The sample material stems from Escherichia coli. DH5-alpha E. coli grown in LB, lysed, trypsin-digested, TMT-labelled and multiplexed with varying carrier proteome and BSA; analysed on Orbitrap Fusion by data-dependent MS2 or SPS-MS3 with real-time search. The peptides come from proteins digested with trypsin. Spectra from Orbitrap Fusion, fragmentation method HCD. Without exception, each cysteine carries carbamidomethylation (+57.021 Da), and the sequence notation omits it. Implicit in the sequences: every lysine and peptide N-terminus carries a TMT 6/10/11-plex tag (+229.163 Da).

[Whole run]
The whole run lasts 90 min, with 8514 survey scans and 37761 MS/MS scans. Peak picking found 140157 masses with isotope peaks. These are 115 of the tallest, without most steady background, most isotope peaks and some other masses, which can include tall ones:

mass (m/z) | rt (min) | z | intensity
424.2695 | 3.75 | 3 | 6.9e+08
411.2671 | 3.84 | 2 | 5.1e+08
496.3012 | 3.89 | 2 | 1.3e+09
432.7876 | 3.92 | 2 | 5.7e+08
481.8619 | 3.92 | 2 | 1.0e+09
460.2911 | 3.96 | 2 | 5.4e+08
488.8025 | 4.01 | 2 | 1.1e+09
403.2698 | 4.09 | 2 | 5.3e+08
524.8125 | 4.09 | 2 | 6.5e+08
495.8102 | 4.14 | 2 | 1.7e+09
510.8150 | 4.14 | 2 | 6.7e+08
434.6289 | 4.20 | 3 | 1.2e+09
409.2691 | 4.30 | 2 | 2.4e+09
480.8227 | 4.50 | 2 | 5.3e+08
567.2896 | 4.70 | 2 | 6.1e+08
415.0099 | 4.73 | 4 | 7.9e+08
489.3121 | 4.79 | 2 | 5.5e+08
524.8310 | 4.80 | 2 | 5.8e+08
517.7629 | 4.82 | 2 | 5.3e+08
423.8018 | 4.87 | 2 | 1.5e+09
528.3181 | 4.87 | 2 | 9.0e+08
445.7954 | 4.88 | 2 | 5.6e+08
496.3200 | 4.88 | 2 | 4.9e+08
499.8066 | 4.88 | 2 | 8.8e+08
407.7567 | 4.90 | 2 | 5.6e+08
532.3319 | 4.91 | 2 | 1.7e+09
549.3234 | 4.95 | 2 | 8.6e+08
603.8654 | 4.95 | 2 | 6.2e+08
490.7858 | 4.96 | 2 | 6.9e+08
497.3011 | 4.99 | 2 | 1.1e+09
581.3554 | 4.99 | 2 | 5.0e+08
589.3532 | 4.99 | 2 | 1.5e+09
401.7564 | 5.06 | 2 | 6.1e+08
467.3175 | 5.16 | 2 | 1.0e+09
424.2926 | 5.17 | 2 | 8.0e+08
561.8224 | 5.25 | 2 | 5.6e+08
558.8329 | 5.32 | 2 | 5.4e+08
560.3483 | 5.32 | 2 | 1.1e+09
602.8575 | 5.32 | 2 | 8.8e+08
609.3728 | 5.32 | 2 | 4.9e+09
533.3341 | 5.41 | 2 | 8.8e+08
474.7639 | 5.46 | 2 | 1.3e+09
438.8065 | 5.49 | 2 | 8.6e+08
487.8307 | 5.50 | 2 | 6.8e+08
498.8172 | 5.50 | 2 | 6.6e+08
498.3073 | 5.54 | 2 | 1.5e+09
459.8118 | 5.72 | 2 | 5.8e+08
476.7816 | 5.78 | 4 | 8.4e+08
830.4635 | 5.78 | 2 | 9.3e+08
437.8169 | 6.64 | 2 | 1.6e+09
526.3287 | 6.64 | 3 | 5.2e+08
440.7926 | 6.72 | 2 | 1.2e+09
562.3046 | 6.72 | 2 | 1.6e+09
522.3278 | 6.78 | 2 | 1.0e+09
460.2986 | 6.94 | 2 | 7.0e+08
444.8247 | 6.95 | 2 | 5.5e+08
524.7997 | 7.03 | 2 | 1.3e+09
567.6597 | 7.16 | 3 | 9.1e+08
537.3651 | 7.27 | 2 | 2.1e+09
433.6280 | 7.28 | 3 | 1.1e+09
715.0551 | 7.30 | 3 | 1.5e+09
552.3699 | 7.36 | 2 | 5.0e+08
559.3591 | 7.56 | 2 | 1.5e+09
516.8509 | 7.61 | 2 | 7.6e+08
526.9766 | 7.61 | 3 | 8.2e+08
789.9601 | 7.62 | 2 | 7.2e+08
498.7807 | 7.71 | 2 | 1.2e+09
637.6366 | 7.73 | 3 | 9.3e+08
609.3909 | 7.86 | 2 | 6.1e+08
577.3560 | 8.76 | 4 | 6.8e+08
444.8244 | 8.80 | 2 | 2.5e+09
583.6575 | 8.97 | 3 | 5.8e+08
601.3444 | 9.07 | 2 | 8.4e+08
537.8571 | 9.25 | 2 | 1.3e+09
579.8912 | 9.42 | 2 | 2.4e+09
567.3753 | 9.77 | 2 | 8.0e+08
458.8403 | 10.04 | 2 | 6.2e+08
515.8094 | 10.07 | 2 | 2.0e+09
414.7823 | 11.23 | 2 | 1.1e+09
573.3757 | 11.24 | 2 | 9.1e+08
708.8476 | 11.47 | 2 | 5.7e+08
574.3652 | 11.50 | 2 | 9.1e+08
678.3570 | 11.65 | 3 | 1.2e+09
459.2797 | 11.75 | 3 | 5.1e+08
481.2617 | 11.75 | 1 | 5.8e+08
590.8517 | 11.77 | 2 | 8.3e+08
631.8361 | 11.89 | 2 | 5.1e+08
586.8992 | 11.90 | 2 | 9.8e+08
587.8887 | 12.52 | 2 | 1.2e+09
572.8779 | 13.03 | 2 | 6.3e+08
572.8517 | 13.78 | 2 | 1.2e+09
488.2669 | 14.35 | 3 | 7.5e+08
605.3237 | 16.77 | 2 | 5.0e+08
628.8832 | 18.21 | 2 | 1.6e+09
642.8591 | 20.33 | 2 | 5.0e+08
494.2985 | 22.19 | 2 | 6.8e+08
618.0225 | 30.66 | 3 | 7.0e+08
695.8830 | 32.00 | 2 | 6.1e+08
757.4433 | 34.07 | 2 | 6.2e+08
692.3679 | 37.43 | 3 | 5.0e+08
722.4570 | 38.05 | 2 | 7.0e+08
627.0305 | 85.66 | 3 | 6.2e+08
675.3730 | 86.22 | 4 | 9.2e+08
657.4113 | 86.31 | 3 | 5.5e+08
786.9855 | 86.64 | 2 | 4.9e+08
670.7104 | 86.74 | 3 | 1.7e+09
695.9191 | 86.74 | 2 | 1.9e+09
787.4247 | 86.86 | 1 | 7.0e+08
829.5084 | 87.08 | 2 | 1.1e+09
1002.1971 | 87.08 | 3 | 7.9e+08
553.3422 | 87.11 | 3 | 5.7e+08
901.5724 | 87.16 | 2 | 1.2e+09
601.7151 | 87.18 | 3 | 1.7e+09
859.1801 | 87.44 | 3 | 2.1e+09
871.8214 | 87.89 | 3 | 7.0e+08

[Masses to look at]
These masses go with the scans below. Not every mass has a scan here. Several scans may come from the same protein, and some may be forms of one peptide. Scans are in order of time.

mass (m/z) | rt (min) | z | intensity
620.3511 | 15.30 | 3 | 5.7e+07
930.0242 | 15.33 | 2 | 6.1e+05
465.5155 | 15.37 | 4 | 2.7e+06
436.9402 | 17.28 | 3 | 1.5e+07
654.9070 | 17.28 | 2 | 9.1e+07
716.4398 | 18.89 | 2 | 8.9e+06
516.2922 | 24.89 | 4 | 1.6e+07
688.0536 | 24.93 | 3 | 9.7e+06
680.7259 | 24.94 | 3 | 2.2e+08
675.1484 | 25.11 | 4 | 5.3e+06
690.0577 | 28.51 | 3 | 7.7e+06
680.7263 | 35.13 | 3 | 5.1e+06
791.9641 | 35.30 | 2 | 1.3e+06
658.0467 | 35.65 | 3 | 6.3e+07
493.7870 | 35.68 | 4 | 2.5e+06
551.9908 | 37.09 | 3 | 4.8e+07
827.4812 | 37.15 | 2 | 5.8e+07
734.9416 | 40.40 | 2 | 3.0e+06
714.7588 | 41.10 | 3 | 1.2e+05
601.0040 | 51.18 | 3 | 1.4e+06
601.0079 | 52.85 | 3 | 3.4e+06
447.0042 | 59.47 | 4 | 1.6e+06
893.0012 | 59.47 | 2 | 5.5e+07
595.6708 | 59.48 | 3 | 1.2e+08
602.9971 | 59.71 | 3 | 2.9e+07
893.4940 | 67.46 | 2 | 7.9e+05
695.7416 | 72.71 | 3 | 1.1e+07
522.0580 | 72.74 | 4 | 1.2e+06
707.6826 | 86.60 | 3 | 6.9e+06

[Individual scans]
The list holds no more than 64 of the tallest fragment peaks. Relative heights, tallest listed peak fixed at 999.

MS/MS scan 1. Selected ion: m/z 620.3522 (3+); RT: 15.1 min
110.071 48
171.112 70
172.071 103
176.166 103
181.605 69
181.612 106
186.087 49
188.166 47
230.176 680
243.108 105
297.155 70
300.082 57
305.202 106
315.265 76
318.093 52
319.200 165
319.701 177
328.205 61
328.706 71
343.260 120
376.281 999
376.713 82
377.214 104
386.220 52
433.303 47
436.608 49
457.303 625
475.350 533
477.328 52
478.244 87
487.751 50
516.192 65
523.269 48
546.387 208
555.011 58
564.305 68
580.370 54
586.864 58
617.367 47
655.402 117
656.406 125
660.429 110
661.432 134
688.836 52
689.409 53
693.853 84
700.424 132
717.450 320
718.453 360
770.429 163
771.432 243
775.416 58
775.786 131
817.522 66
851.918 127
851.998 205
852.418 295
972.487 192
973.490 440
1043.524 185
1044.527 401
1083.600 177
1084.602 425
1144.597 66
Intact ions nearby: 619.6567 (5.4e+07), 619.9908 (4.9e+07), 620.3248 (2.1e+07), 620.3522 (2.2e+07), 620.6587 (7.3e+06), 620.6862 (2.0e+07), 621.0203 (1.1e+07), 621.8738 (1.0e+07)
Sequences that fit:
#1 INPTDSDAVGNAVK (near certain, 99%)
Source protein: Ribose import binding protein RbsB (rbsB, P02925)
Interpreted peaks: y1 = 376.28, b2 = 457.30, y2 = 475.35, y5 = 717.45, y3 = 546.39, b7 = 972.49, b8 = 1043.52, b5 = 770.43, y5-NH3 = 700.42, b1 = 343.26, b4 = 655.40, y4 = 660.43, int GNA = 243.11, a1 = 315.27, int DSD = 318.09

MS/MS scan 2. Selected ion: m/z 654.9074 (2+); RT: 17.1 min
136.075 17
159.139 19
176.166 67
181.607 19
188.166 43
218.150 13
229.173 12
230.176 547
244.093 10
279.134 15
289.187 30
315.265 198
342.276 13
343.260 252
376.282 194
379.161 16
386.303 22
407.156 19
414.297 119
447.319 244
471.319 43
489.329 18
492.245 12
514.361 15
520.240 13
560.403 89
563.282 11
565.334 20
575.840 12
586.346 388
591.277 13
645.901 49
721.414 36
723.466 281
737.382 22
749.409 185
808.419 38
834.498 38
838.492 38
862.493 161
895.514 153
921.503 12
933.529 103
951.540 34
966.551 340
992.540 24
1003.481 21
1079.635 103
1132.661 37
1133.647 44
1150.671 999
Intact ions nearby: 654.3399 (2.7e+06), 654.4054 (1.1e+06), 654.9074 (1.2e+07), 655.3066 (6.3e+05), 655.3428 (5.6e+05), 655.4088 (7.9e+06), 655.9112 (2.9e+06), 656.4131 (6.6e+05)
Sequences that fit:
#1 IAGDYIAK (near certain, 99%)
Source protein: Ribose import binding protein RbsB (rbsB, P02925)
Interpreted peaks: b4 = 586.35, y7 = 966.55, y4 = 723.47, b1 = 343.26, y2 = 447.32, a1 = 315.27, y1 = 376.28, b5 = 749.41, b6 = 862.49, y6 = 895.51, b2 = 414.30, b7 = 933.53, y3 = 560.40, precursor-H2O++ = 645.90, b3 = 471.32, y5 = 838.49, a6 = 834.50, a5 = 721.41, a2 = 386.30, imm Y = 136.08, int AGD = 244.09

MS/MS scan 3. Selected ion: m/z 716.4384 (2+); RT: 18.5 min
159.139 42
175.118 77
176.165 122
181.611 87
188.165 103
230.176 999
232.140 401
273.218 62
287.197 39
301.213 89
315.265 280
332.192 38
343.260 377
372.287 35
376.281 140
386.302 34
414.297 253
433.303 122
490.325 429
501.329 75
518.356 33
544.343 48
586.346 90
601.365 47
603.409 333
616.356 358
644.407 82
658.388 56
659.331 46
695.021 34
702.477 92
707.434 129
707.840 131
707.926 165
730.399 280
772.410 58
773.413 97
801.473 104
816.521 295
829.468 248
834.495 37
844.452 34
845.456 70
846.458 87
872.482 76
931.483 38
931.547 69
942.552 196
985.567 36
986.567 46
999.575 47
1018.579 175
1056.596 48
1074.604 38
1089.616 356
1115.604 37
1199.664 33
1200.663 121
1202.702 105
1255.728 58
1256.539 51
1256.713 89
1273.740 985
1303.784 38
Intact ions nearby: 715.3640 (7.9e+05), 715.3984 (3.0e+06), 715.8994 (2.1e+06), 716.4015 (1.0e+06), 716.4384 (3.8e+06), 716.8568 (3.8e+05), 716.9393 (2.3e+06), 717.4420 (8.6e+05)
Sequences that fit:
#1 IASDNVLGGK (near certain, 99%)
Source protein: Ribose import binding protein RbsB (rbsB, P02925)
Interpreted peaks: y3 = 490.33, b1 = 343.26, b4 = 616.36, y9 = 1089.62, y4 = 603.41, y6 = 816.52, a1 = 315.27, b5 = 730.40, b2 = 414.30, b6 = 829.47, b7 = 942.55, y8 = 1018.58, precursor-NH3++ = 707.93, y1 = 376.28, precursor-H2O++ = 707.43, y2 = 433.30, a6 = 801.47, y5 = 702.48, b3 = 501.33, y7 = 931.55, b9 = 1056.60, b8 = 999.58, a2 = 386.30

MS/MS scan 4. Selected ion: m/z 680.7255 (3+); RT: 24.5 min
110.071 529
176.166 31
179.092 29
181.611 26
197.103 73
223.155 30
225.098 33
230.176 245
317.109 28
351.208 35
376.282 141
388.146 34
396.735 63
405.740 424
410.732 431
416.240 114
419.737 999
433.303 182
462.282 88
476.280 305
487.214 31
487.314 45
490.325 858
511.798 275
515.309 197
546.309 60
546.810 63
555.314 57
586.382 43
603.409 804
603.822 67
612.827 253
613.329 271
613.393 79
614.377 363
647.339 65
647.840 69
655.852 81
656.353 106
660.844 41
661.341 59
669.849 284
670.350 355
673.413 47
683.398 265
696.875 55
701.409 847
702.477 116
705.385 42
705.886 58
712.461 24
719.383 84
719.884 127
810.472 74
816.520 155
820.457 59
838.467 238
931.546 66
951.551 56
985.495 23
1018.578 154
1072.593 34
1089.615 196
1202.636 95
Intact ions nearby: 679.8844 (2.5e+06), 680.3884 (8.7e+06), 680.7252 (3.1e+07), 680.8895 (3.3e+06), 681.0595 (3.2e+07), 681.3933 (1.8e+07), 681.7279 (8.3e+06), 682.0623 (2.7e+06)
Compared with scan 3, this peptide measures about 608.29 Da heavier. The peaks in common include scan 3's y2, y3, y4, y5, y6, y7, y8 and y9. Shifted by that mass: that scan's b1 to 951.55 (b7 here).
Sequences that fit:
#1 GEVVSHIASDNVLGGK (near certain, 99%)
Source protein: Ribose import binding protein RbsB (rbsB, P02925)
Interpreted peaks: b6++ = 419.74, y3 = 490.33, b5 = 701.41, y4 = 603.41, imm H = 110.07, b6-H2O++ = 410.73, b4 = 614.38, b11++ M+1 = 670.35, b7++ = 476.28, b11++ = 669.85, b8++ = 511.80, b10++ M+1 = 613.33, b5-H2O = 683.40, b10++ = 612.83, b6 = 838.47, b3 = 515.31, y9 = 1089.62, y2 = 433.30, y6 = 816.52, y8 = 1018.58, y1 = 376.28, b12++ M+1 = 719.88, y5 = 702.48, b2 = 416.24, b12++ = 719.38, a6 = 810.47, int SH-CO = 197.10, b10-H2O++ = 603.82, y7 = 931.55, b9-H2O++ M+1 = 546.81, b9-H2O++ = 546.31, b6-H2O = 820.46, b11-NH3++ = 661.34, y12-NH3++ M+1 = 705.89, b9++ = 555.31, b7 = 951.55, a5 = 673.41, a3 = 487.31, y4-NH3 = 586.38, y12-NH3++ = 705.39, b11-H2O++ = 660.84, int ASDN = 388.15, y9-NH3 = 1072.59, int SH = 225.10, int SDN = 317.11

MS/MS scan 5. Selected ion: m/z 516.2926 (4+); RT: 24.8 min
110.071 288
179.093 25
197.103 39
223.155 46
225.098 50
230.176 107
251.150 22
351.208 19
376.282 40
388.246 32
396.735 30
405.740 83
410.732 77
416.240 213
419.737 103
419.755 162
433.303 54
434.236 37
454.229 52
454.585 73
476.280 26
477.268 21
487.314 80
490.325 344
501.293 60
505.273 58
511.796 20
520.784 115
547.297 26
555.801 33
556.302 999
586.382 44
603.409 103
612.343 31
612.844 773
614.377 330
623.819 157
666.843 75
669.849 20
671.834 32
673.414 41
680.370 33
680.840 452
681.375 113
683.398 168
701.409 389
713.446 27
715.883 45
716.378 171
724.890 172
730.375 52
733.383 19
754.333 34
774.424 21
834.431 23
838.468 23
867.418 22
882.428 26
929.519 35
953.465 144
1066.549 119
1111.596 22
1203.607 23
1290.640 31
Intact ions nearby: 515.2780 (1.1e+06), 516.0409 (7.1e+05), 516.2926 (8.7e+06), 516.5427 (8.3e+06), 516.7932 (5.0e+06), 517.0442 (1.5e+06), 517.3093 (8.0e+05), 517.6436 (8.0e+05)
Relative to scan 4, the neutral mass is about 21.99 Da heavier. Shared peaks include that scan's b6, b6++, b7++, b8++, y1, y2, y3 and y4. Moved by the same mass, divided by the ion's charge: that scan's b10++ to 623.82, b11++ to 680.84, b12++ to 730.38, y9 to 1111.60.
Sequences that fit:
#1 GEVVSHIASDNVLGGK and a sodium ion in place of a proton (+21.982 Da), position not fixed by the fragments (very likely, 90%)
Source protein: Ribose import binding protein RbsB (rbsB, P02925)
Interpreted peaks: y9++ = 556.30, y10++ = 612.84, b11++ = 680.84, b5 = 701.41, y3 = 490.33, b4 = 614.38, imm H = 110.07, b2 = 416.24, y12++ = 724.89, y12-NH3++ = 716.38, b5-H2O = 683.40, b10++ = 623.82, y8++ = 520.78, y11++ = 681.38, y4 = 603.41, b6++ = 419.74, a3 = 487.31, b6-H2O++ = 410.73, y11+++ = 454.59, y2 = 433.30, b12++ = 730.38, int SH = 225.10, int HI-CO = 223.16, y12-H2O++ = 715.88, y4-NH3 = 586.38, a5 = 673.41, y1 = 376.28, int SH-CO = 197.10, b11-H2O++ = 671.83, a2 = 388.25, b7++ = 476.28, y9-H2O++ = 547.30, b6 = 838.47, int HI = 251.15, y9 = 1111.60, y7++ = 477.27, y13++ = 774.42, b8++ = 511.80

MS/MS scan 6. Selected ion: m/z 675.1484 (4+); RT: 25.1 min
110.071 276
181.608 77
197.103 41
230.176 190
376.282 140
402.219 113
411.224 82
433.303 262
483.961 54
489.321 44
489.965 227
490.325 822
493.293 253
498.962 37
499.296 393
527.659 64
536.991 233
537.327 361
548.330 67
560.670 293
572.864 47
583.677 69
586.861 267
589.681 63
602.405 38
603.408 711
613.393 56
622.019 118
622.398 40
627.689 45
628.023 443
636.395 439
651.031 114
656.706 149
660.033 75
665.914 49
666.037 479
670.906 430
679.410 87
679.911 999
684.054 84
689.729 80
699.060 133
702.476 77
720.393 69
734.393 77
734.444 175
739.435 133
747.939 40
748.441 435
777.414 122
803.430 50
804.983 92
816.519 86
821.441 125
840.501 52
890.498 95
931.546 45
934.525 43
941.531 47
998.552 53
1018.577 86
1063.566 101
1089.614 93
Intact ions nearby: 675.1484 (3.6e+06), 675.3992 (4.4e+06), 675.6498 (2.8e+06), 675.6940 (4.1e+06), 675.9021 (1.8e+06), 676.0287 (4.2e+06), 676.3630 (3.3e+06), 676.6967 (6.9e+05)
Relative to scan 4, the neutral mass is about 657.41 Da heavier. The peaks in common include that scan's y2, y3, y4, y5, y6, y7, y8 and y9. Shifted by that mass, divided by the ion's charge: that scan's b6++ to 748.44 (b10++ here), b7++ to 804.98 (b11++ here), b8++ to 840.50 (b12++ here), b10++ to 941.53 (b14++ here), b11++ to 998.55 (b15++ here).
Sequences that fit:
#1 QATKGEVVSHIASDNVLGGK (near certain, 99%)
Source protein: Ribose import binding protein RbsB (rbsB, P02925)
Interpreted peaks: b9++ = 679.91, y3 = 490.33, y4 = 603.41, b15+++ = 666.04, b14+++ = 628.02, b8++ = 636.40, b10++ = 748.44, b9-H2O++ = 670.91, b10+++ = 499.30, b6++ = 537.33, b12+++ = 560.67, imm H = 110.07, b7++ = 586.86, y2 = 433.30, b11+++ = 536.99, y1 = 376.28, b16+++ = 699.06, b10-H2O++ = 739.44, y9 = 1089.61, b11++ = 804.98, y6 = 816.52, y8 = 1018.58, y5 = 702.48, b13+++ = 589.68, b15++ = 998.55, b12++ = 840.50, b14++ = 941.53, y7 = 931.55

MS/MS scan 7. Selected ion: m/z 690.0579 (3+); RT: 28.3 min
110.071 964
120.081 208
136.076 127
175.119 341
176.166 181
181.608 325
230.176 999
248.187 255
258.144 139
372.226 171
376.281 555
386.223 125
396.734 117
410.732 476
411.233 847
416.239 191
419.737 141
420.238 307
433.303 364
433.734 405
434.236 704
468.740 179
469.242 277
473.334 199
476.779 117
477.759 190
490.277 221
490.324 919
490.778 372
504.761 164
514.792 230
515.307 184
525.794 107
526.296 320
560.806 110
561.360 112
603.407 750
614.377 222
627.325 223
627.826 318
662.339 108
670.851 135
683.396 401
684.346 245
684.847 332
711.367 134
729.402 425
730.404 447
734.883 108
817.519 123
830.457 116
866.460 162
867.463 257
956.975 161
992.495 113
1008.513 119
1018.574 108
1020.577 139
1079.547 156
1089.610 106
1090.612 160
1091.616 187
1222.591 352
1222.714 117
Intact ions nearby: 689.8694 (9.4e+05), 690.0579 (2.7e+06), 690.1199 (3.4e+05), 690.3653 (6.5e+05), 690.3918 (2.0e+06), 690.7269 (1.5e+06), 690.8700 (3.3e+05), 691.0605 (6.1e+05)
Relative to scan 4, the neutral mass is about 28.00 Da heavier. Shared peaks include that scan's b3, b4, y1, y2, y3, y4, y8 and y9. Shifted by that mass, divided by the ion's charge: that scan's b5 to 729.40, b6 to 866.46, b6++ to 433.73, b7++ to 490.28, b8++ to 525.79.
Sequences that fit:
#1 GEVVS[+27.9949]HIASDNVLGGK (very likely, 90%)
Source protein: Ribose import binding protein RbsB (rbsB, P02925)
Interpreted peaks: imm H = 110.07, y3 = 490.32, y4 = 603.41, y1 = 376.28, b5 = 729.40, b6++ = 433.73, y2 = 433.30, b4 = 614.38, b7++ = 490.28, b2 = 416.24, b3 = 515.31, b6 = 866.46, y8 = 1018.57, b8++ = 525.79, y9 = 1089.61

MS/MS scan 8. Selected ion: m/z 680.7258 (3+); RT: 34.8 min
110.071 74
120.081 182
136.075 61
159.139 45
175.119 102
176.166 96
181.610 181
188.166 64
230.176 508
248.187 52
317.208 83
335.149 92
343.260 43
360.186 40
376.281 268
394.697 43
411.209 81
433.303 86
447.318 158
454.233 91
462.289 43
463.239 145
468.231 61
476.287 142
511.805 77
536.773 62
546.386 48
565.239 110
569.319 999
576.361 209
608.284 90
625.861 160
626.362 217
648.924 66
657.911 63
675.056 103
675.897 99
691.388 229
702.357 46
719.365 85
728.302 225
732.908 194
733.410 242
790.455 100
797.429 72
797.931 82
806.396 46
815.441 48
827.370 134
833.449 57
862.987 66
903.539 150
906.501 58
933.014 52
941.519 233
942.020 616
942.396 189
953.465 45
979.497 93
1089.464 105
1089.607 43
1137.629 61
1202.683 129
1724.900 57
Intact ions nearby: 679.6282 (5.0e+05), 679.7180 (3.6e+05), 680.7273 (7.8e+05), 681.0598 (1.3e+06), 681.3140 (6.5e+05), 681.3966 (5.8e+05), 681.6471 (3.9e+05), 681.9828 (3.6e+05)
Same precursor as scan 4, but 10 min later. The peaks in common include scan 4's b7++, b8++, y1, y2 and y9.
Sequences that fit:
#1 GEVVSHIASDNVLGGK (very likely, 85%)
Source protein: Ribose import binding protein RbsB (rbsB, P02925)
Interpreted peaks: y1 = 376.28, b7++ = 476.29, y10 = 1202.68, precursor-NH3+++ = 675.06, y2 = 433.30, b8++ = 511.81, imm H = 110.07, y9 = 1089.61

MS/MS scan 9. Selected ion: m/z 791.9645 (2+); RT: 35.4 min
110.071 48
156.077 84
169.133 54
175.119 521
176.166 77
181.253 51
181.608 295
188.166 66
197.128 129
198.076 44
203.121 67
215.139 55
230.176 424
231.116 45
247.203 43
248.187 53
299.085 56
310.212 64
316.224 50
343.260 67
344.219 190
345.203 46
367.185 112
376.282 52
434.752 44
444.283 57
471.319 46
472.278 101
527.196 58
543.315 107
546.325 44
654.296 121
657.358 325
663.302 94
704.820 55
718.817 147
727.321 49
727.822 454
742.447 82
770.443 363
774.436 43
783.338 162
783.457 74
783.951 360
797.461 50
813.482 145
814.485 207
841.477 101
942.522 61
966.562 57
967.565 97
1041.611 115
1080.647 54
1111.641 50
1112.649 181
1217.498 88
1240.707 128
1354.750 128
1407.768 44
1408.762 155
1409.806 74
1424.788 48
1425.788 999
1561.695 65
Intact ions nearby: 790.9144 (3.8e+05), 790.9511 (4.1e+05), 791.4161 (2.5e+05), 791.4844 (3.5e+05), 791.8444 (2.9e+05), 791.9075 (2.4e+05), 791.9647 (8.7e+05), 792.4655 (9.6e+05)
Sequences that fit:
#1 NQANIPVITLDR (near certain, 99%)
Source protein: Ribose import binding protein RbsB (rbsB, P02925)
Interpreted peaks: y1 = 175.12, b5 = 770.44, b4 = 657.36, b1 = 344.22, y7 = 813.48, b3 = 543.32, b2 = 472.28, a5 = 742.45, precursor-NH3++ = 783.46, b7 = 966.56, a2 = 444.28, a1 = 316.22, y10 = 1111.64

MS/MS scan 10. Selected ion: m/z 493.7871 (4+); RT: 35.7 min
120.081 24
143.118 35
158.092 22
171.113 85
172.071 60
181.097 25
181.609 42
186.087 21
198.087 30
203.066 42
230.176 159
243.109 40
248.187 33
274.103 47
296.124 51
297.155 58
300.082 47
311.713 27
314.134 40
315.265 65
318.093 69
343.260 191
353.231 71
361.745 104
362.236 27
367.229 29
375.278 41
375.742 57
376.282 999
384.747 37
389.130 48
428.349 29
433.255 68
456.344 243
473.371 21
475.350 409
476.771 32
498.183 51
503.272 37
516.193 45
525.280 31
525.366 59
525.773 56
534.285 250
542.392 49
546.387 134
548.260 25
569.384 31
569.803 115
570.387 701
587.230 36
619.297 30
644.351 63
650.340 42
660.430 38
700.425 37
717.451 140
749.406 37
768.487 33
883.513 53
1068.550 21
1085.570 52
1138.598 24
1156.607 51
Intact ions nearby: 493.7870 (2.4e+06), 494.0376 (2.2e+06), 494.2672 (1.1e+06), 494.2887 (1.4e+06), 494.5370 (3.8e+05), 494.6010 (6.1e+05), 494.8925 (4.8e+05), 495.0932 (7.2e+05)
Relative to scan 1, the neutral mass is about 113.08 Da heavier. Recurring here: scan 1's b1, y1, y2, y3, y4 and y5. Moved by the same mass: scan 1's b2 to 570.39 (b3 here), b4 to 768.49 (b5 here), b5 to 883.51 (b6 here), b7 to 1085.57 (b8 here), b8 to 1156.61 (b9 here).
Sequences that fit:
#1 LINPTDSDAVGNAVK (near certain, 99%)
Source protein: Ribose import binding protein RbsB (rbsB, P02925)
Interpreted peaks: y1 = 376.28, b3 = 570.39, y2 = 475.35, b2 = 456.34, b1 = 343.26, y5 = 717.45, y3 = 546.39, int AV = 171.11, a1 = 315.27, y11-H2O++ = 644.35, int GN = 172.07, b6 = 883.51, b8 = 1085.57, b9 = 1156.61, a3 = 542.39, int DS = 203.07, int GNA = 243.11, y4 = 660.43, y5-NH3 = 700.43, int AV-CO = 143.12, b5 = 768.49, a2 = 428.35, b9-H2O = 1138.60, int NA-CO = 158.09, b8-NH3 = 1068.55, int NA = 186.09

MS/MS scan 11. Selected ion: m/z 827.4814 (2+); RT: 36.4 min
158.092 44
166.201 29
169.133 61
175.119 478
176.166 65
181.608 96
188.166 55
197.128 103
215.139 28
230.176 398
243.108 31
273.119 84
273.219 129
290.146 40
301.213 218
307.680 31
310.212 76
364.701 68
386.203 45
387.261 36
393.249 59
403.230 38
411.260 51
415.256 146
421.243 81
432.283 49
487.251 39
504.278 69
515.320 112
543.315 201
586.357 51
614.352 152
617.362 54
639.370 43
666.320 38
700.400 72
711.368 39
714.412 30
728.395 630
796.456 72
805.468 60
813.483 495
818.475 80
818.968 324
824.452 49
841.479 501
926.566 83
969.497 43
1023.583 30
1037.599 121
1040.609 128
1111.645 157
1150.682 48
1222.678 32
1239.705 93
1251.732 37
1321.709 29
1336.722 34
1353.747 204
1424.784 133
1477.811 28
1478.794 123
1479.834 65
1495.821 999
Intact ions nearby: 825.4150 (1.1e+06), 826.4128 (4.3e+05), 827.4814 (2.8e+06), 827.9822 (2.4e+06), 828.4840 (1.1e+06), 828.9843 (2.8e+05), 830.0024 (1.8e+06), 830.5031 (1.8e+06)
Relative to scan 9, this peptide measures about 71.03 Da heavier. The peaks in common include scan 9's y1, y7 and y10. Moved by the same mass: that scan's b2 to 543.32 (b3 here), b3 to 614.35 (b4 here), b4 to 728.40 (b5 here), b5 to 841.48 (b6 here), b7 to 1037.60 (b8 here).
Sequences that fit:
#1 ANQANIPVITLDR (near certain, 99%)
Source protein: Ribose import binding protein RbsB (rbsB, P02925)
Interpreted peaks: b5 = 728.40, b6 = 841.48, y7 = 813.48, y1 = 175.12, precursor-NH3++ = 818.97, y12 = 1353.75, b3 = 543.32, y10 = 1111.65, b4 = 614.35, y9 = 1040.61, b8 = 1037.60, a3 = 515.32, int PV = 197.13, y11 = 1239.71, y2-NH3 = 273.12, y8 = 926.57, precursor-H2O++ = 818.48, int IPV = 310.21, y7-NH3 = 796.46, y4 = 504.28, b12 = 1479.83, int PV-CO = 169.13, y5 = 617.36, int PVIT = 411.26, b6-NH3 = 824.45, b9 = 1150.68, y3-NH3 = 386.20, y1-NH3 = 158.09, int PVITLD = 639.37, y2 = 290.15, b5-NH3 = 711.37, y4-NH3 = 487.25, y3 = 403.23, b10 = 1251.73, y12-NH3 = 1336.72, y11-NH3 = 1222.68, int NQ = 243.11, y9-NH3 = 1023.58, int IT = 215.14

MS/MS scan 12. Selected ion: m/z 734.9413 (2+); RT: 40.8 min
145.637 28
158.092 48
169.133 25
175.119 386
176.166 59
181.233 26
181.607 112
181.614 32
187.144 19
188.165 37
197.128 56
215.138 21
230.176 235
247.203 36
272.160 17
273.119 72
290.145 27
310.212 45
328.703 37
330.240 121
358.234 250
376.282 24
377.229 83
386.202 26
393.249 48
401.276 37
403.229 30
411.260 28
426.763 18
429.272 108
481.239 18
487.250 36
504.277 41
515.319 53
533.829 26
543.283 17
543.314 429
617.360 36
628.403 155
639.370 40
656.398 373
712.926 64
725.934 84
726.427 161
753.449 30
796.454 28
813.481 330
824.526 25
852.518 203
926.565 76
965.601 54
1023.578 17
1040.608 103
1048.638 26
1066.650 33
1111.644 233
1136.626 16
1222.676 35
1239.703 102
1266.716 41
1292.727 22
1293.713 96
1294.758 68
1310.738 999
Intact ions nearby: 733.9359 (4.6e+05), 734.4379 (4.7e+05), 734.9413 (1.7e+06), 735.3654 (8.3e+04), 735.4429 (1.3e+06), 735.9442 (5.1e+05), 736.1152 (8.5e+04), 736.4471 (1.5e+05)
Relative to scan 9, this peptide measures about 114.05 Da lighter. Shared peaks include that scan's y1, y7 and y10. Moved by the same mass: scan 9's b2 to 358.23 (b1 here), b3 to 429.27 (b2 here), b4 to 543.31 (b3 here), b5 to 656.40 (b4 here), b7 to 852.52 (b6 here).
Sequences that fit:
#1 QANIPVITLDR (near certain, 99%)
Source protein: Ribose import binding protein RbsB (rbsB, P02925)
Interpreted peaks: b3 = 543.31, y1 = 175.12, b4 = 656.40, y7 = 813.48, b1 = 358.23, y10 = 1111.64, b6 = 852.52, precursor-NH3++ = 726.43, a1 = 330.24, b2 = 429.27, y9 = 1040.61, precursor-H2O++ = 725.93, y8 = 926.57, y2-NH3 = 273.12, b10 = 1294.76, int PV = 197.13, b7 = 965.60, a3 = 515.32, y1-NH3 = 158.09, int IPV = 310.21, y4 = 504.28, b4-NH3 = 639.37, a2 = 401.28, y4-NH3 = 487.25, y5 = 617.36, b8 = 1066.65, b5 = 753.45, y3 = 403.23, b2-H2O = 411.26, y7-NH3 = 796.45, y2 = 290.15, b8-H2O = 1048.64, y3-NH3 = 386.20, int PV-CO = 169.13, int IT = 215.14, int IT-CO = 187.14, y9-NH3 = 1023.58

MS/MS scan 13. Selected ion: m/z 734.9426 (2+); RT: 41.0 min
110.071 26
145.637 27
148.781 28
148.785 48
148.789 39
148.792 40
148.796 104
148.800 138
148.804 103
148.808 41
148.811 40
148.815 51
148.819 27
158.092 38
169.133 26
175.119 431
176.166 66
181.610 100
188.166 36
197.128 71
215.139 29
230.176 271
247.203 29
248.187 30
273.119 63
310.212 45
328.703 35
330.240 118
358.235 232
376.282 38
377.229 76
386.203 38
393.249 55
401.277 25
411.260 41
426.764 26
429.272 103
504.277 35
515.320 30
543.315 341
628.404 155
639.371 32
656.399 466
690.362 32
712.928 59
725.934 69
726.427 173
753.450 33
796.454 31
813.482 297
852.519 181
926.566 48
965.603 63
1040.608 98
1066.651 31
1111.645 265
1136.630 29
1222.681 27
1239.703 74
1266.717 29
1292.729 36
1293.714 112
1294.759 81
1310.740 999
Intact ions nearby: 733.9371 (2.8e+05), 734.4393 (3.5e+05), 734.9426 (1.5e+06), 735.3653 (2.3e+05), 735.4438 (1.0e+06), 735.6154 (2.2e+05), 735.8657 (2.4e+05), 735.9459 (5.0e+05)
The same precursor as scan 12 and at about the same time. Shared peaks include that scan's b8, b10, y1, y4, y7, y8, y9 and y10.
Sequences that fit:
#1 QANIPVITLDR (near certain, 99%)
Source protein: Ribose import binding protein RbsB (rbsB, P02925)
Interpreted peaks: b4 = 656.40, y1 = 175.12, b3 = 543.32, y7 = 813.48, y10 = 1111.65, b1 = 358.24, b6 = 852.52, precursor-NH3++ = 726.43, a4 = 628.40, a1 = 330.24, b2 = 429.27, y9 = 1040.61, b10 = 1294.76, int PV = 197.13, precursor-H2O++ = 725.93, y2-NH3 = 273.12, b7 = 965.60, y8 = 926.57, int IPV = 310.21, b2-H2O = 411.26, y3-NH3 = 386.20, y1-NH3 = 158.09, y4 = 504.28, b5 = 753.45, b4-NH3 = 639.37, b8 = 1066.65, y7-NH3 = 796.45, a3 = 515.32, int IT = 215.14, int PV-CO = 169.13, a2 = 401.28

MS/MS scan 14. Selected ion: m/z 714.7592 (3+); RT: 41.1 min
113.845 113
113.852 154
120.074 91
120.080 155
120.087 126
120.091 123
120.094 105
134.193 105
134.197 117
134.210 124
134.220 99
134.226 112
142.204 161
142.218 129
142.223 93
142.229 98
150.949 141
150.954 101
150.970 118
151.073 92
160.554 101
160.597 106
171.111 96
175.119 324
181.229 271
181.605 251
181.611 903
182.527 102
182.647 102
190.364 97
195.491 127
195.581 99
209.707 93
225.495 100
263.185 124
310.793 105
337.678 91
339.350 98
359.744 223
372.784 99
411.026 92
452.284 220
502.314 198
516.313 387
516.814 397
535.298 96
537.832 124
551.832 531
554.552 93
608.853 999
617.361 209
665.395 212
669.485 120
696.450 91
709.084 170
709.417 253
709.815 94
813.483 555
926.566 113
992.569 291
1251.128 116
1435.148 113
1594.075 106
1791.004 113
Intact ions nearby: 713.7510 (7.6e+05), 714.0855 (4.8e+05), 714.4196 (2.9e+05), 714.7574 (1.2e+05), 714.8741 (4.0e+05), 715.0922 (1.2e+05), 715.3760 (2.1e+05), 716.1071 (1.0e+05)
Compared with scan 11, the neutral mass is about 488.31 Da heavier. The peaks in common include scan 11's y1, y5, y7 and y8.
Sequences that fit:
#1 KMANQANIPVITLDR (near certain, 99%)
Source protein: Ribose import binding protein RbsB (rbsB, P02925)
Interpreted peaks: b7++ = 608.85, y7 = 813.48, b6++ = 551.83, b5++ M+1 = 516.81, b5++ = 516.31, y1 = 175.12, precursor-NH3+++ M+1 = 709.42, b2++ = 359.74, b4++ = 452.28, b8++ = 665.40, y5 = 617.36, precursor-NH3+++ = 709.08, y8 = 926.57

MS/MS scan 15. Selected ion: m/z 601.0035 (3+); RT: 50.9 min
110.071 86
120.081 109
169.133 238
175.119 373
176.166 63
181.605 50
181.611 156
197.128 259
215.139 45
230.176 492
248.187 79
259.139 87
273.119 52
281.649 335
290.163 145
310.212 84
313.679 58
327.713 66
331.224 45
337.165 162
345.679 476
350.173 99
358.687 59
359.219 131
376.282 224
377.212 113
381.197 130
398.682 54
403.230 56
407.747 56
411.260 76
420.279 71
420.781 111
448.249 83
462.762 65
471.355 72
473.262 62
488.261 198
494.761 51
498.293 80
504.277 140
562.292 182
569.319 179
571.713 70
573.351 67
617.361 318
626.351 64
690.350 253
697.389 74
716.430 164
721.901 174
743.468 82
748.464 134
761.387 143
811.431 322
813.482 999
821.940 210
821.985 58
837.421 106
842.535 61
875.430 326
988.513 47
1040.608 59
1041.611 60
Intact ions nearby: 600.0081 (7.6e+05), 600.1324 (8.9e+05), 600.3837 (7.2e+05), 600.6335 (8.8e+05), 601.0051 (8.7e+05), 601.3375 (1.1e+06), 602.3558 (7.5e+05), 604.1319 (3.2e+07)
Compared with scan 11, the neutral mass is about 147.04 Da heavier. Shared peaks include scan 11's y1, y3, y4, y5, y7 and y9. Shifted by that mass: that scan's b3 to 690.35 (b4 here), b4 to 761.39 (b5 here), b5 to 875.43 (b6 here), b6 to 988.51 (b7 here).
Sequences that fit:
#1 M[+15.9949]ANQANIPVITLDR (near certain, 99%)
Source protein: Ribose import binding protein RbsB (rbsB, P02925)
Interpreted peaks: y7 = 813.48, y1 = 175.12, b6 = 875.43, b6-CH4SO = 811.43, y5 = 617.36, b4 = 690.35, b3 = 562.29, y6 = 716.43, b5 = 761.39, y4 = 504.28, b1 = 377.21, int IPV = 310.21, b2 = 448.25, int PVIT = 411.26, b5-CH4SO = 697.39, b4-CH4SO = 626.35, y9 M+1 = 1041.61, y9 = 1040.61, y3 = 403.23, y2-NH3 = 273.12, b7 = 988.51

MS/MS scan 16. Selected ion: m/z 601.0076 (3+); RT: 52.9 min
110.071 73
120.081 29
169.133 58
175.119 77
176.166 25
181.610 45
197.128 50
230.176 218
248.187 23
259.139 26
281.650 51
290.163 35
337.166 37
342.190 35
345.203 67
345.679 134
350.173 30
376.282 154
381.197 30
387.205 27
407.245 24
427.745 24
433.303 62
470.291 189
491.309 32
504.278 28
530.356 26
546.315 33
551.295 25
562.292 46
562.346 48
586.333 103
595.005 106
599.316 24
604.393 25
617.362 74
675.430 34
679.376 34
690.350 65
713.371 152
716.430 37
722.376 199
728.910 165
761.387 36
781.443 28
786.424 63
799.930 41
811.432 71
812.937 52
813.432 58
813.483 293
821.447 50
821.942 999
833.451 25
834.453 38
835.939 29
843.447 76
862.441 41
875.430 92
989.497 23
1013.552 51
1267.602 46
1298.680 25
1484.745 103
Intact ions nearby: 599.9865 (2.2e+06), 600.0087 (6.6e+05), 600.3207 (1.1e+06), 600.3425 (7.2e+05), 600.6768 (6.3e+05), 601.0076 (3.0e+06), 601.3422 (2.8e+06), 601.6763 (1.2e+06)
Same precursor as scan 15, but 2 min later. Recurring here: that scan's b4, b5, b6, y1, y4, y5, y6 and y7.
Sequences that fit:
#1 M[+15.9949]ANQANIPVITLDR (near certain, 99%)
Source protein: Ribose import binding protein RbsB (rbsB, P02925)
Interpreted peaks: y7 = 813.48, b6 = 875.43, y1 = 175.12, y5 = 617.36, b4 = 690.35, y6 = 716.43, b5 = 761.39, y4 = 504.28, y7++ = 407.25

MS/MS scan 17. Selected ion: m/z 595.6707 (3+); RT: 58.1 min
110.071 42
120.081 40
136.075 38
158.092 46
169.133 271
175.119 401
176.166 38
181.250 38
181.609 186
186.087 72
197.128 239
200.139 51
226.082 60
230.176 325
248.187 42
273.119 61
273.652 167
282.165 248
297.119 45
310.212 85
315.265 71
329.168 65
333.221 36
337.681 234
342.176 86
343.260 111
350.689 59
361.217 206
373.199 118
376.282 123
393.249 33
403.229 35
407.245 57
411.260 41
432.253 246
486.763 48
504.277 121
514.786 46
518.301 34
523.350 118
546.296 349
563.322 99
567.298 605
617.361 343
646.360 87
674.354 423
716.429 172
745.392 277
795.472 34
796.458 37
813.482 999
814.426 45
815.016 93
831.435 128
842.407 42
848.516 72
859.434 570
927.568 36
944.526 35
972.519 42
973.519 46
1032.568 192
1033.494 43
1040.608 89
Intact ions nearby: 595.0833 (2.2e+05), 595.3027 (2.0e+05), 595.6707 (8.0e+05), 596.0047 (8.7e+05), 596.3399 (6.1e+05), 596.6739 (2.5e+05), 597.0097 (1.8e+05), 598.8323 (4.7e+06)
Relative to scan 15, this peptide measures about 16.00 Da lighter. Shared peaks include that scan's y1, y3, y4, y5, y6, y7 and y9. Moved by the same mass: scan 15's b2 to 432.25, b3 to 546.30, b4 to 674.35, b5 to 745.39, b6 to 859.43.
Sequences that fit:
#1 MANQANIPVITLDR (near certain, 99%)
Source protein: Ribose import binding protein RbsB (rbsB, P02925)
Interpreted peaks: y7 = 813.48, b6 = 859.43, b4 = 674.35, y1 = 175.12, b3 = 546.30, y5 = 617.36, b5 = 745.39, int PV-CO = 169.13, b2 = 432.25, int PV = 197.13, y6 = 716.43, a6 = 831.44, y4 = 504.28, y9 = 1040.61, int IPV = 310.21, int AN = 186.09, y2-NH3 = 273.12, y7++ = 407.25, y1-NH3 = 158.09, b7 M+1 = 973.52, b7 = 972.52, b6-NH3 = 842.41, int PVIT = 411.26, y7-NH3 = 796.46, y3 = 403.23, y7-H2O = 795.47, a3 = 518.30

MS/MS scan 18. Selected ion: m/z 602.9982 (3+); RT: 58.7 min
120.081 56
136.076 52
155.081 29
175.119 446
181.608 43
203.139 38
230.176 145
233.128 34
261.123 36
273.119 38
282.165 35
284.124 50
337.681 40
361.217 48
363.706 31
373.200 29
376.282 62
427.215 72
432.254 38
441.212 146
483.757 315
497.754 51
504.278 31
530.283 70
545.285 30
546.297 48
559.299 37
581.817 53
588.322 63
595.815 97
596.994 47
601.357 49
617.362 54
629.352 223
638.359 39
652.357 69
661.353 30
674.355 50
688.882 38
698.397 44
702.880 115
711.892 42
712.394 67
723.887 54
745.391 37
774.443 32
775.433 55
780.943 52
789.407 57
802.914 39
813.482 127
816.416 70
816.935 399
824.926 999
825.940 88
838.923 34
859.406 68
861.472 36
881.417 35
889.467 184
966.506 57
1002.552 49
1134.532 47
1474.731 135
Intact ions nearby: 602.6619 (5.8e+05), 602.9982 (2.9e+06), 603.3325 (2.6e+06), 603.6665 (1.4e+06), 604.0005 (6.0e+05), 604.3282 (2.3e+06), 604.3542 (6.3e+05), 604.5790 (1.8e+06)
Sequences that fit: unknown

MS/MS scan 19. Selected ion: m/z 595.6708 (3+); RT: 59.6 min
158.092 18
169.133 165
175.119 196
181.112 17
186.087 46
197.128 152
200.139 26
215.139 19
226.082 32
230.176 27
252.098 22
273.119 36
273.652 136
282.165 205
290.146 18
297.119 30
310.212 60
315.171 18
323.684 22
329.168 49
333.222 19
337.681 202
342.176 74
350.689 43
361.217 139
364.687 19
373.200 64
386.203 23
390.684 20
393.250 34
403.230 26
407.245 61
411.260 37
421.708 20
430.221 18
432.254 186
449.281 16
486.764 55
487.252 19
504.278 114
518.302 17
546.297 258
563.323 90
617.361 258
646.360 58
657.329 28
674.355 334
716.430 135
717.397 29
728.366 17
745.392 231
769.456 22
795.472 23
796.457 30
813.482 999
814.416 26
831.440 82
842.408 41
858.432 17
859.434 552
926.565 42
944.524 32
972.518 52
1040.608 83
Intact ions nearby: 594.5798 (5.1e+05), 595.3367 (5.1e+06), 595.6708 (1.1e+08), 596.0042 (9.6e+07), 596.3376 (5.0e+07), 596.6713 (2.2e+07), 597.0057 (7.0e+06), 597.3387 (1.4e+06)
Same precursor as scan 17, but 2 min later. The peaks in common include that scan's y1, y3, y4, y5, y6, y7, y7++ and y9.
Sequences that fit:
#1 MANQANIPVITLDR (near certain, 99%)
Source protein: Ribose import binding protein RbsB (rbsB, P02925)
Interpreted peaks: y7 = 813.48, b6 = 859.43, b4 = 674.36, b3 = 546.30, y5 = 617.36, b5 = 745.39, y1 = 175.12, int PV-CO = 169.13, int PV = 197.13, y6 = 716.43, y4 = 504.28, y9 = 1040.61, a6 = 831.44, y7++ = 407.25, int IPV = 310.21, b7 = 972.52, int AN = 186.09, y8 = 926.57, b6-NH3 = 842.41, int PVIT = 411.26, y2-NH3 = 273.12, a7 = 944.52, y7-NH3 = 796.46, a5 = 717.40, b4-NH3 = 657.33, y3 = 403.23, y7-H2O = 795.47, y3-NH3 = 386.20, int IT = 215.14, y4-NH3 = 487.25, y1-NH3 = 158.09, y2 = 290.15, b5-NH3 = 728.37, a3 = 518.30

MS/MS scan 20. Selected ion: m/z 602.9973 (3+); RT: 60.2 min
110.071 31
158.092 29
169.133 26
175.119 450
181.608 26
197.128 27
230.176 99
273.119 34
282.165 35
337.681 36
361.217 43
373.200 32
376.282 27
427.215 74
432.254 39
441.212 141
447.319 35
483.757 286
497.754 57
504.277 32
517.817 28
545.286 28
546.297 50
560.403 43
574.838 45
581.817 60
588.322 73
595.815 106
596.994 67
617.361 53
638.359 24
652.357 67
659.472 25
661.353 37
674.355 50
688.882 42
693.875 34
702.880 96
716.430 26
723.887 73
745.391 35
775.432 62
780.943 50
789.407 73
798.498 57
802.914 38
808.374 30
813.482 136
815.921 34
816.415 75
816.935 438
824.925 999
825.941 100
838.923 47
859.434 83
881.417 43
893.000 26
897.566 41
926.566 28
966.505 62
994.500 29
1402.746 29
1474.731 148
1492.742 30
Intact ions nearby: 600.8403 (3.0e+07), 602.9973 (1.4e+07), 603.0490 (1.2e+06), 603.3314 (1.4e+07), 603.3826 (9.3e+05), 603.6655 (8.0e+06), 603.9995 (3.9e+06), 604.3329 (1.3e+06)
Sequences that fit: unknown

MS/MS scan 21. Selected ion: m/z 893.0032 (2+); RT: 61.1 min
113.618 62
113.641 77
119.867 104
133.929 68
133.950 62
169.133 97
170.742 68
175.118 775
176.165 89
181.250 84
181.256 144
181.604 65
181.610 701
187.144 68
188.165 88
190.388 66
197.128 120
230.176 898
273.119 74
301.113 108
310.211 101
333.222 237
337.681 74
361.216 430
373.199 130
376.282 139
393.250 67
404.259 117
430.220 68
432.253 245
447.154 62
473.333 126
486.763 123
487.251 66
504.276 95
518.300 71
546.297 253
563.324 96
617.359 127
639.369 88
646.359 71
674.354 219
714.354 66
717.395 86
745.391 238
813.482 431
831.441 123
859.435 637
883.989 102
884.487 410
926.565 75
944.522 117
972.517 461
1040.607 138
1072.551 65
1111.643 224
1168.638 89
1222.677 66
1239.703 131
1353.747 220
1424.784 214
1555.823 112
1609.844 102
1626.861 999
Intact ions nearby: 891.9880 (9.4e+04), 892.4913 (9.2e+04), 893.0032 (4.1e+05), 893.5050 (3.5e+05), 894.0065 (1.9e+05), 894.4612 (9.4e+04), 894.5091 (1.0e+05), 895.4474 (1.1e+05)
The same neutral mass as scan 19, at another charge, but 2 min later. The peaks in common include that scan's b6, b7, y1, y4, y5, y7, y8 and y9.
Sequences that fit:
#1 MANQANIPVITLDR (near certain, 99%)
Source protein: Ribose import binding protein RbsB (rbsB, P02925)
Interpreted peaks: y1 = 175.12, b6 = 859.44, b7 = 972.52, y7 = 813.48, b1 = 361.22, precursor-NH3++ = 884.49, b3 = 546.30, b2 = 432.25, b5 = 745.39, a1 = 333.22, y10 = 1111.64, y12 = 1353.75, b4 = 674.35, y13 = 1424.78, y9 = 1040.61, y11 = 1239.70, y5 = 617.36, int PV = 197.13, a7 = 944.52, a2 = 404.26, precursor-H2O++ = 883.99, int IPV = 310.21, int PV-CO = 169.13, y4 = 504.28, b9 = 1168.64, int PVITLD = 639.37, a5 = 717.40, y8 = 926.57, y2-NH3 = 273.12, a4 = 646.36, a3 = 518.30, y11-NH3 = 1222.68, y4-NH3 = 487.25

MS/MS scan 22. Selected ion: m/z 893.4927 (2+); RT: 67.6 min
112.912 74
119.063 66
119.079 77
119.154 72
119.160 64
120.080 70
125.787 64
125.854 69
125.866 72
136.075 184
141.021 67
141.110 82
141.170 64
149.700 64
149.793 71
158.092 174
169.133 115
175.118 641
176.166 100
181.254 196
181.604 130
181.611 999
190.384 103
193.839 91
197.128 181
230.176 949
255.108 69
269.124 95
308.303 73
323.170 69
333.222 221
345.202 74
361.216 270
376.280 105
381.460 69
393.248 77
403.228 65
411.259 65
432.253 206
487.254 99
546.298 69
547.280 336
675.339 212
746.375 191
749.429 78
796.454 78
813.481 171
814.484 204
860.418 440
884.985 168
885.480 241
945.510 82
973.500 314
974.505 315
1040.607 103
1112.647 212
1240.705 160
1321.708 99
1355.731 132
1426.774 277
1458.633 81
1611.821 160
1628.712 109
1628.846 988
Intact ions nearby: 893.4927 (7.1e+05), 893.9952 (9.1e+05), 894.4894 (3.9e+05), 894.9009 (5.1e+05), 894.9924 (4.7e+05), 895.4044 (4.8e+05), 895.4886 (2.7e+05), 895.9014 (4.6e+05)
Compared with scan 21, the neutral mass is about 0.98 Da heavier. Shared peaks include that scan's b1, b2, b3, y1, y7 and y9. Shifted by that mass: that scan's b4 to 675.34, b5 to 746.38, b6 to 860.42, b7 to 973.50, y11 to 1240.71.
Sequences that fit:
#1 MANQ[+0.9840]ANIPVITLDR (toss-up, 60%)
#2 MAN[+0.9840]QANIPVITLDR (toss-up, 40%)
The fragments leave the site open.
Source protein: Ribose import binding protein RbsB (rbsB, P02925)
Interpreted peaks (best match): y1 = 175.12, b6 = 860.42, b7 M+1 = 974.51, b7 = 973.50, b1 = 361.22, precursor-NH3++ M+1 = 885.48, a1 = 333.22, b4 = 675.34, b2 = 432.25, b5 = 746.38, y1-NH3 = 158.09, y7 = 813.48, precursor-NH3++ = 884.99, y11 = 1240.71, y9 = 1040.61, y4-NH3 = 487.25, a7 = 945.51, y7-NH3 = 796.45, b3 = 546.30, y3 = 403.23

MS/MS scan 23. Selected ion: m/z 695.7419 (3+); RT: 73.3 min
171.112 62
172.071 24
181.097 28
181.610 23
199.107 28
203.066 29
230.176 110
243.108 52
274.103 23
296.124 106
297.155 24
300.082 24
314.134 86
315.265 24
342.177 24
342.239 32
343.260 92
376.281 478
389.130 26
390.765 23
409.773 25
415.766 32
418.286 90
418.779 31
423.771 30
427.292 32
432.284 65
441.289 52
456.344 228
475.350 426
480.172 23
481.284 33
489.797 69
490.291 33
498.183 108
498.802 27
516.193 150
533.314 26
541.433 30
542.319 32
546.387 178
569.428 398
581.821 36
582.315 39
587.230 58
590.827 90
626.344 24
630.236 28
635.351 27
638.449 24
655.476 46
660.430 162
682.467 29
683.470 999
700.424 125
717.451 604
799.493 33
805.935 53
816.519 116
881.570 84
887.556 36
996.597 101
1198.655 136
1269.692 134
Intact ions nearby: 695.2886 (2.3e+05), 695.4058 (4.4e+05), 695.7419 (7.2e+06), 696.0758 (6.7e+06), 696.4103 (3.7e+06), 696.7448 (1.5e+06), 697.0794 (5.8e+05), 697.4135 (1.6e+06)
Relative to scan 10, the neutral mass is about 113.08 Da heavier. Shared peaks include that scan's b1, b2, y1, y2, y3, y4 and y5. Shifted by that mass: that scan's b3 to 683.47 (b4 here), b5 to 881.57 (b6 here), b6 to 996.60 (b7 here), b8 to 1198.66 (b9 here), b9 to 1269.69 (b10 here).
Sequences that fit:
#1 LLINPTDSDAVGNAVK (near certain, 99%)
Source protein: Ribose import binding protein RbsB (rbsB, P02925)
Interpreted peaks: b4 = 683.47, y5 = 717.45, y1 = 376.28, y2 = 475.35, b3 = 569.43, b2 = 456.34, y3 = 546.39, y4 = 660.43, b9 = 1198.66, b10 = 1269.69, y5-NH3 = 700.42, y6 = 816.52, int PTD-H2O = 296.12, b7 = 996.60, b1 = 343.26, int PTD = 314.13, b6 = 881.57, int AV = 171.11, int GNA = 243.11, a4 = 655.48, y7 = 887.56, y6-NH3 = 799.49, a3 = 541.43, int DS = 203.07, int PT-H2O = 181.10, int PT = 199.11, int AVGN = 342.18, int GN = 172.07, a1 = 315.27, int SDA = 274.10

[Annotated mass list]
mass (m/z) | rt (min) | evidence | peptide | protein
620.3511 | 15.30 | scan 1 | INPTDSDAVGNAVK | rbsB
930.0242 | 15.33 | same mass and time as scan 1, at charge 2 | INPTDSDAVGNAVK | rbsB
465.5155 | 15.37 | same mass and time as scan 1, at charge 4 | INPTDSDAVGNAVK | rbsB
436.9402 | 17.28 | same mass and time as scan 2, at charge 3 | IAGDYIAK | rbsB
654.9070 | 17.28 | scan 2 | IAGDYIAK | rbsB
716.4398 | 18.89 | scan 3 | IASDNVLGGK | rbsB
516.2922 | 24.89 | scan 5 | GEVVSHIASDNVLGGK + a sodium ion in place of a proton (+21.982 Da) (site open) | rbsB
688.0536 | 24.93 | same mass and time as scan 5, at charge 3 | GEVVSHIASDNVLGGK with a sodium ion in place of a proton (+21.982 Da); the site is not settled | rbsB
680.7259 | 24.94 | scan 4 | GEVVSHIASDNVLGGK | rbsB
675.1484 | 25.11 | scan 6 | QATKGEVVSHIASDNVLGGK | rbsB
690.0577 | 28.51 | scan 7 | GEVVS[+27.9949]HIASDNVLGGK | rbsB
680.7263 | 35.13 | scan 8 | GEVVSHIASDNVLGGK | rbsB
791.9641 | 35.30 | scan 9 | NQANIPVITLDR | rbsB
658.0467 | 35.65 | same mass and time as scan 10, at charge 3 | LINPTDSDAVGNAVK | rbsB
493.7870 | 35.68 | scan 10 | LINPTDSDAVGNAVK | rbsB
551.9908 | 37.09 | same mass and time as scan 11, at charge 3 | ANQANIPVITLDR | rbsB
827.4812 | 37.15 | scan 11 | ANQANIPVITLDR | rbsB
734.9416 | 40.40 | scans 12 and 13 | QANIPVITLDR | rbsB
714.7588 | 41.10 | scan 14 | KMANQANIPVITLDR | rbsB
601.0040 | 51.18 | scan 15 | M[+15.9949]ANQANIPVITLDR | rbsB
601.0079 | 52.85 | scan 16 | M[+15.9949]ANQANIPVITLDR | rbsB
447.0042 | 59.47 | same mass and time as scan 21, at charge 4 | MANQANIPVITLDR | rbsB
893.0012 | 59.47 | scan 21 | MANQANIPVITLDR | rbsB
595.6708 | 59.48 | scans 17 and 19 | MANQANIPVITLDR | rbsB
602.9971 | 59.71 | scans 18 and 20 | unknown | -
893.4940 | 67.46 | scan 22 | MANQ[+0.9840]ANIPVITLDR (site uncertain) | rbsB
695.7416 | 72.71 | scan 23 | LLINPTDSDAVGNAVK | rbsB
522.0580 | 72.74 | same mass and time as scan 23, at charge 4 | LLINPTDSDAVGNAVK | rbsB
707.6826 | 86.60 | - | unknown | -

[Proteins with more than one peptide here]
- Scans 1, 2, 3, 4, 5, 6, 7, 8, 9, 10, 11, 12, 13, 14, 15, 16, 17, 19, 21, 22 and 23: 12 peptides of Ribose import binding protein RbsB (rbsB, P02925). These scans cover residues 86-143 of its 296 residues.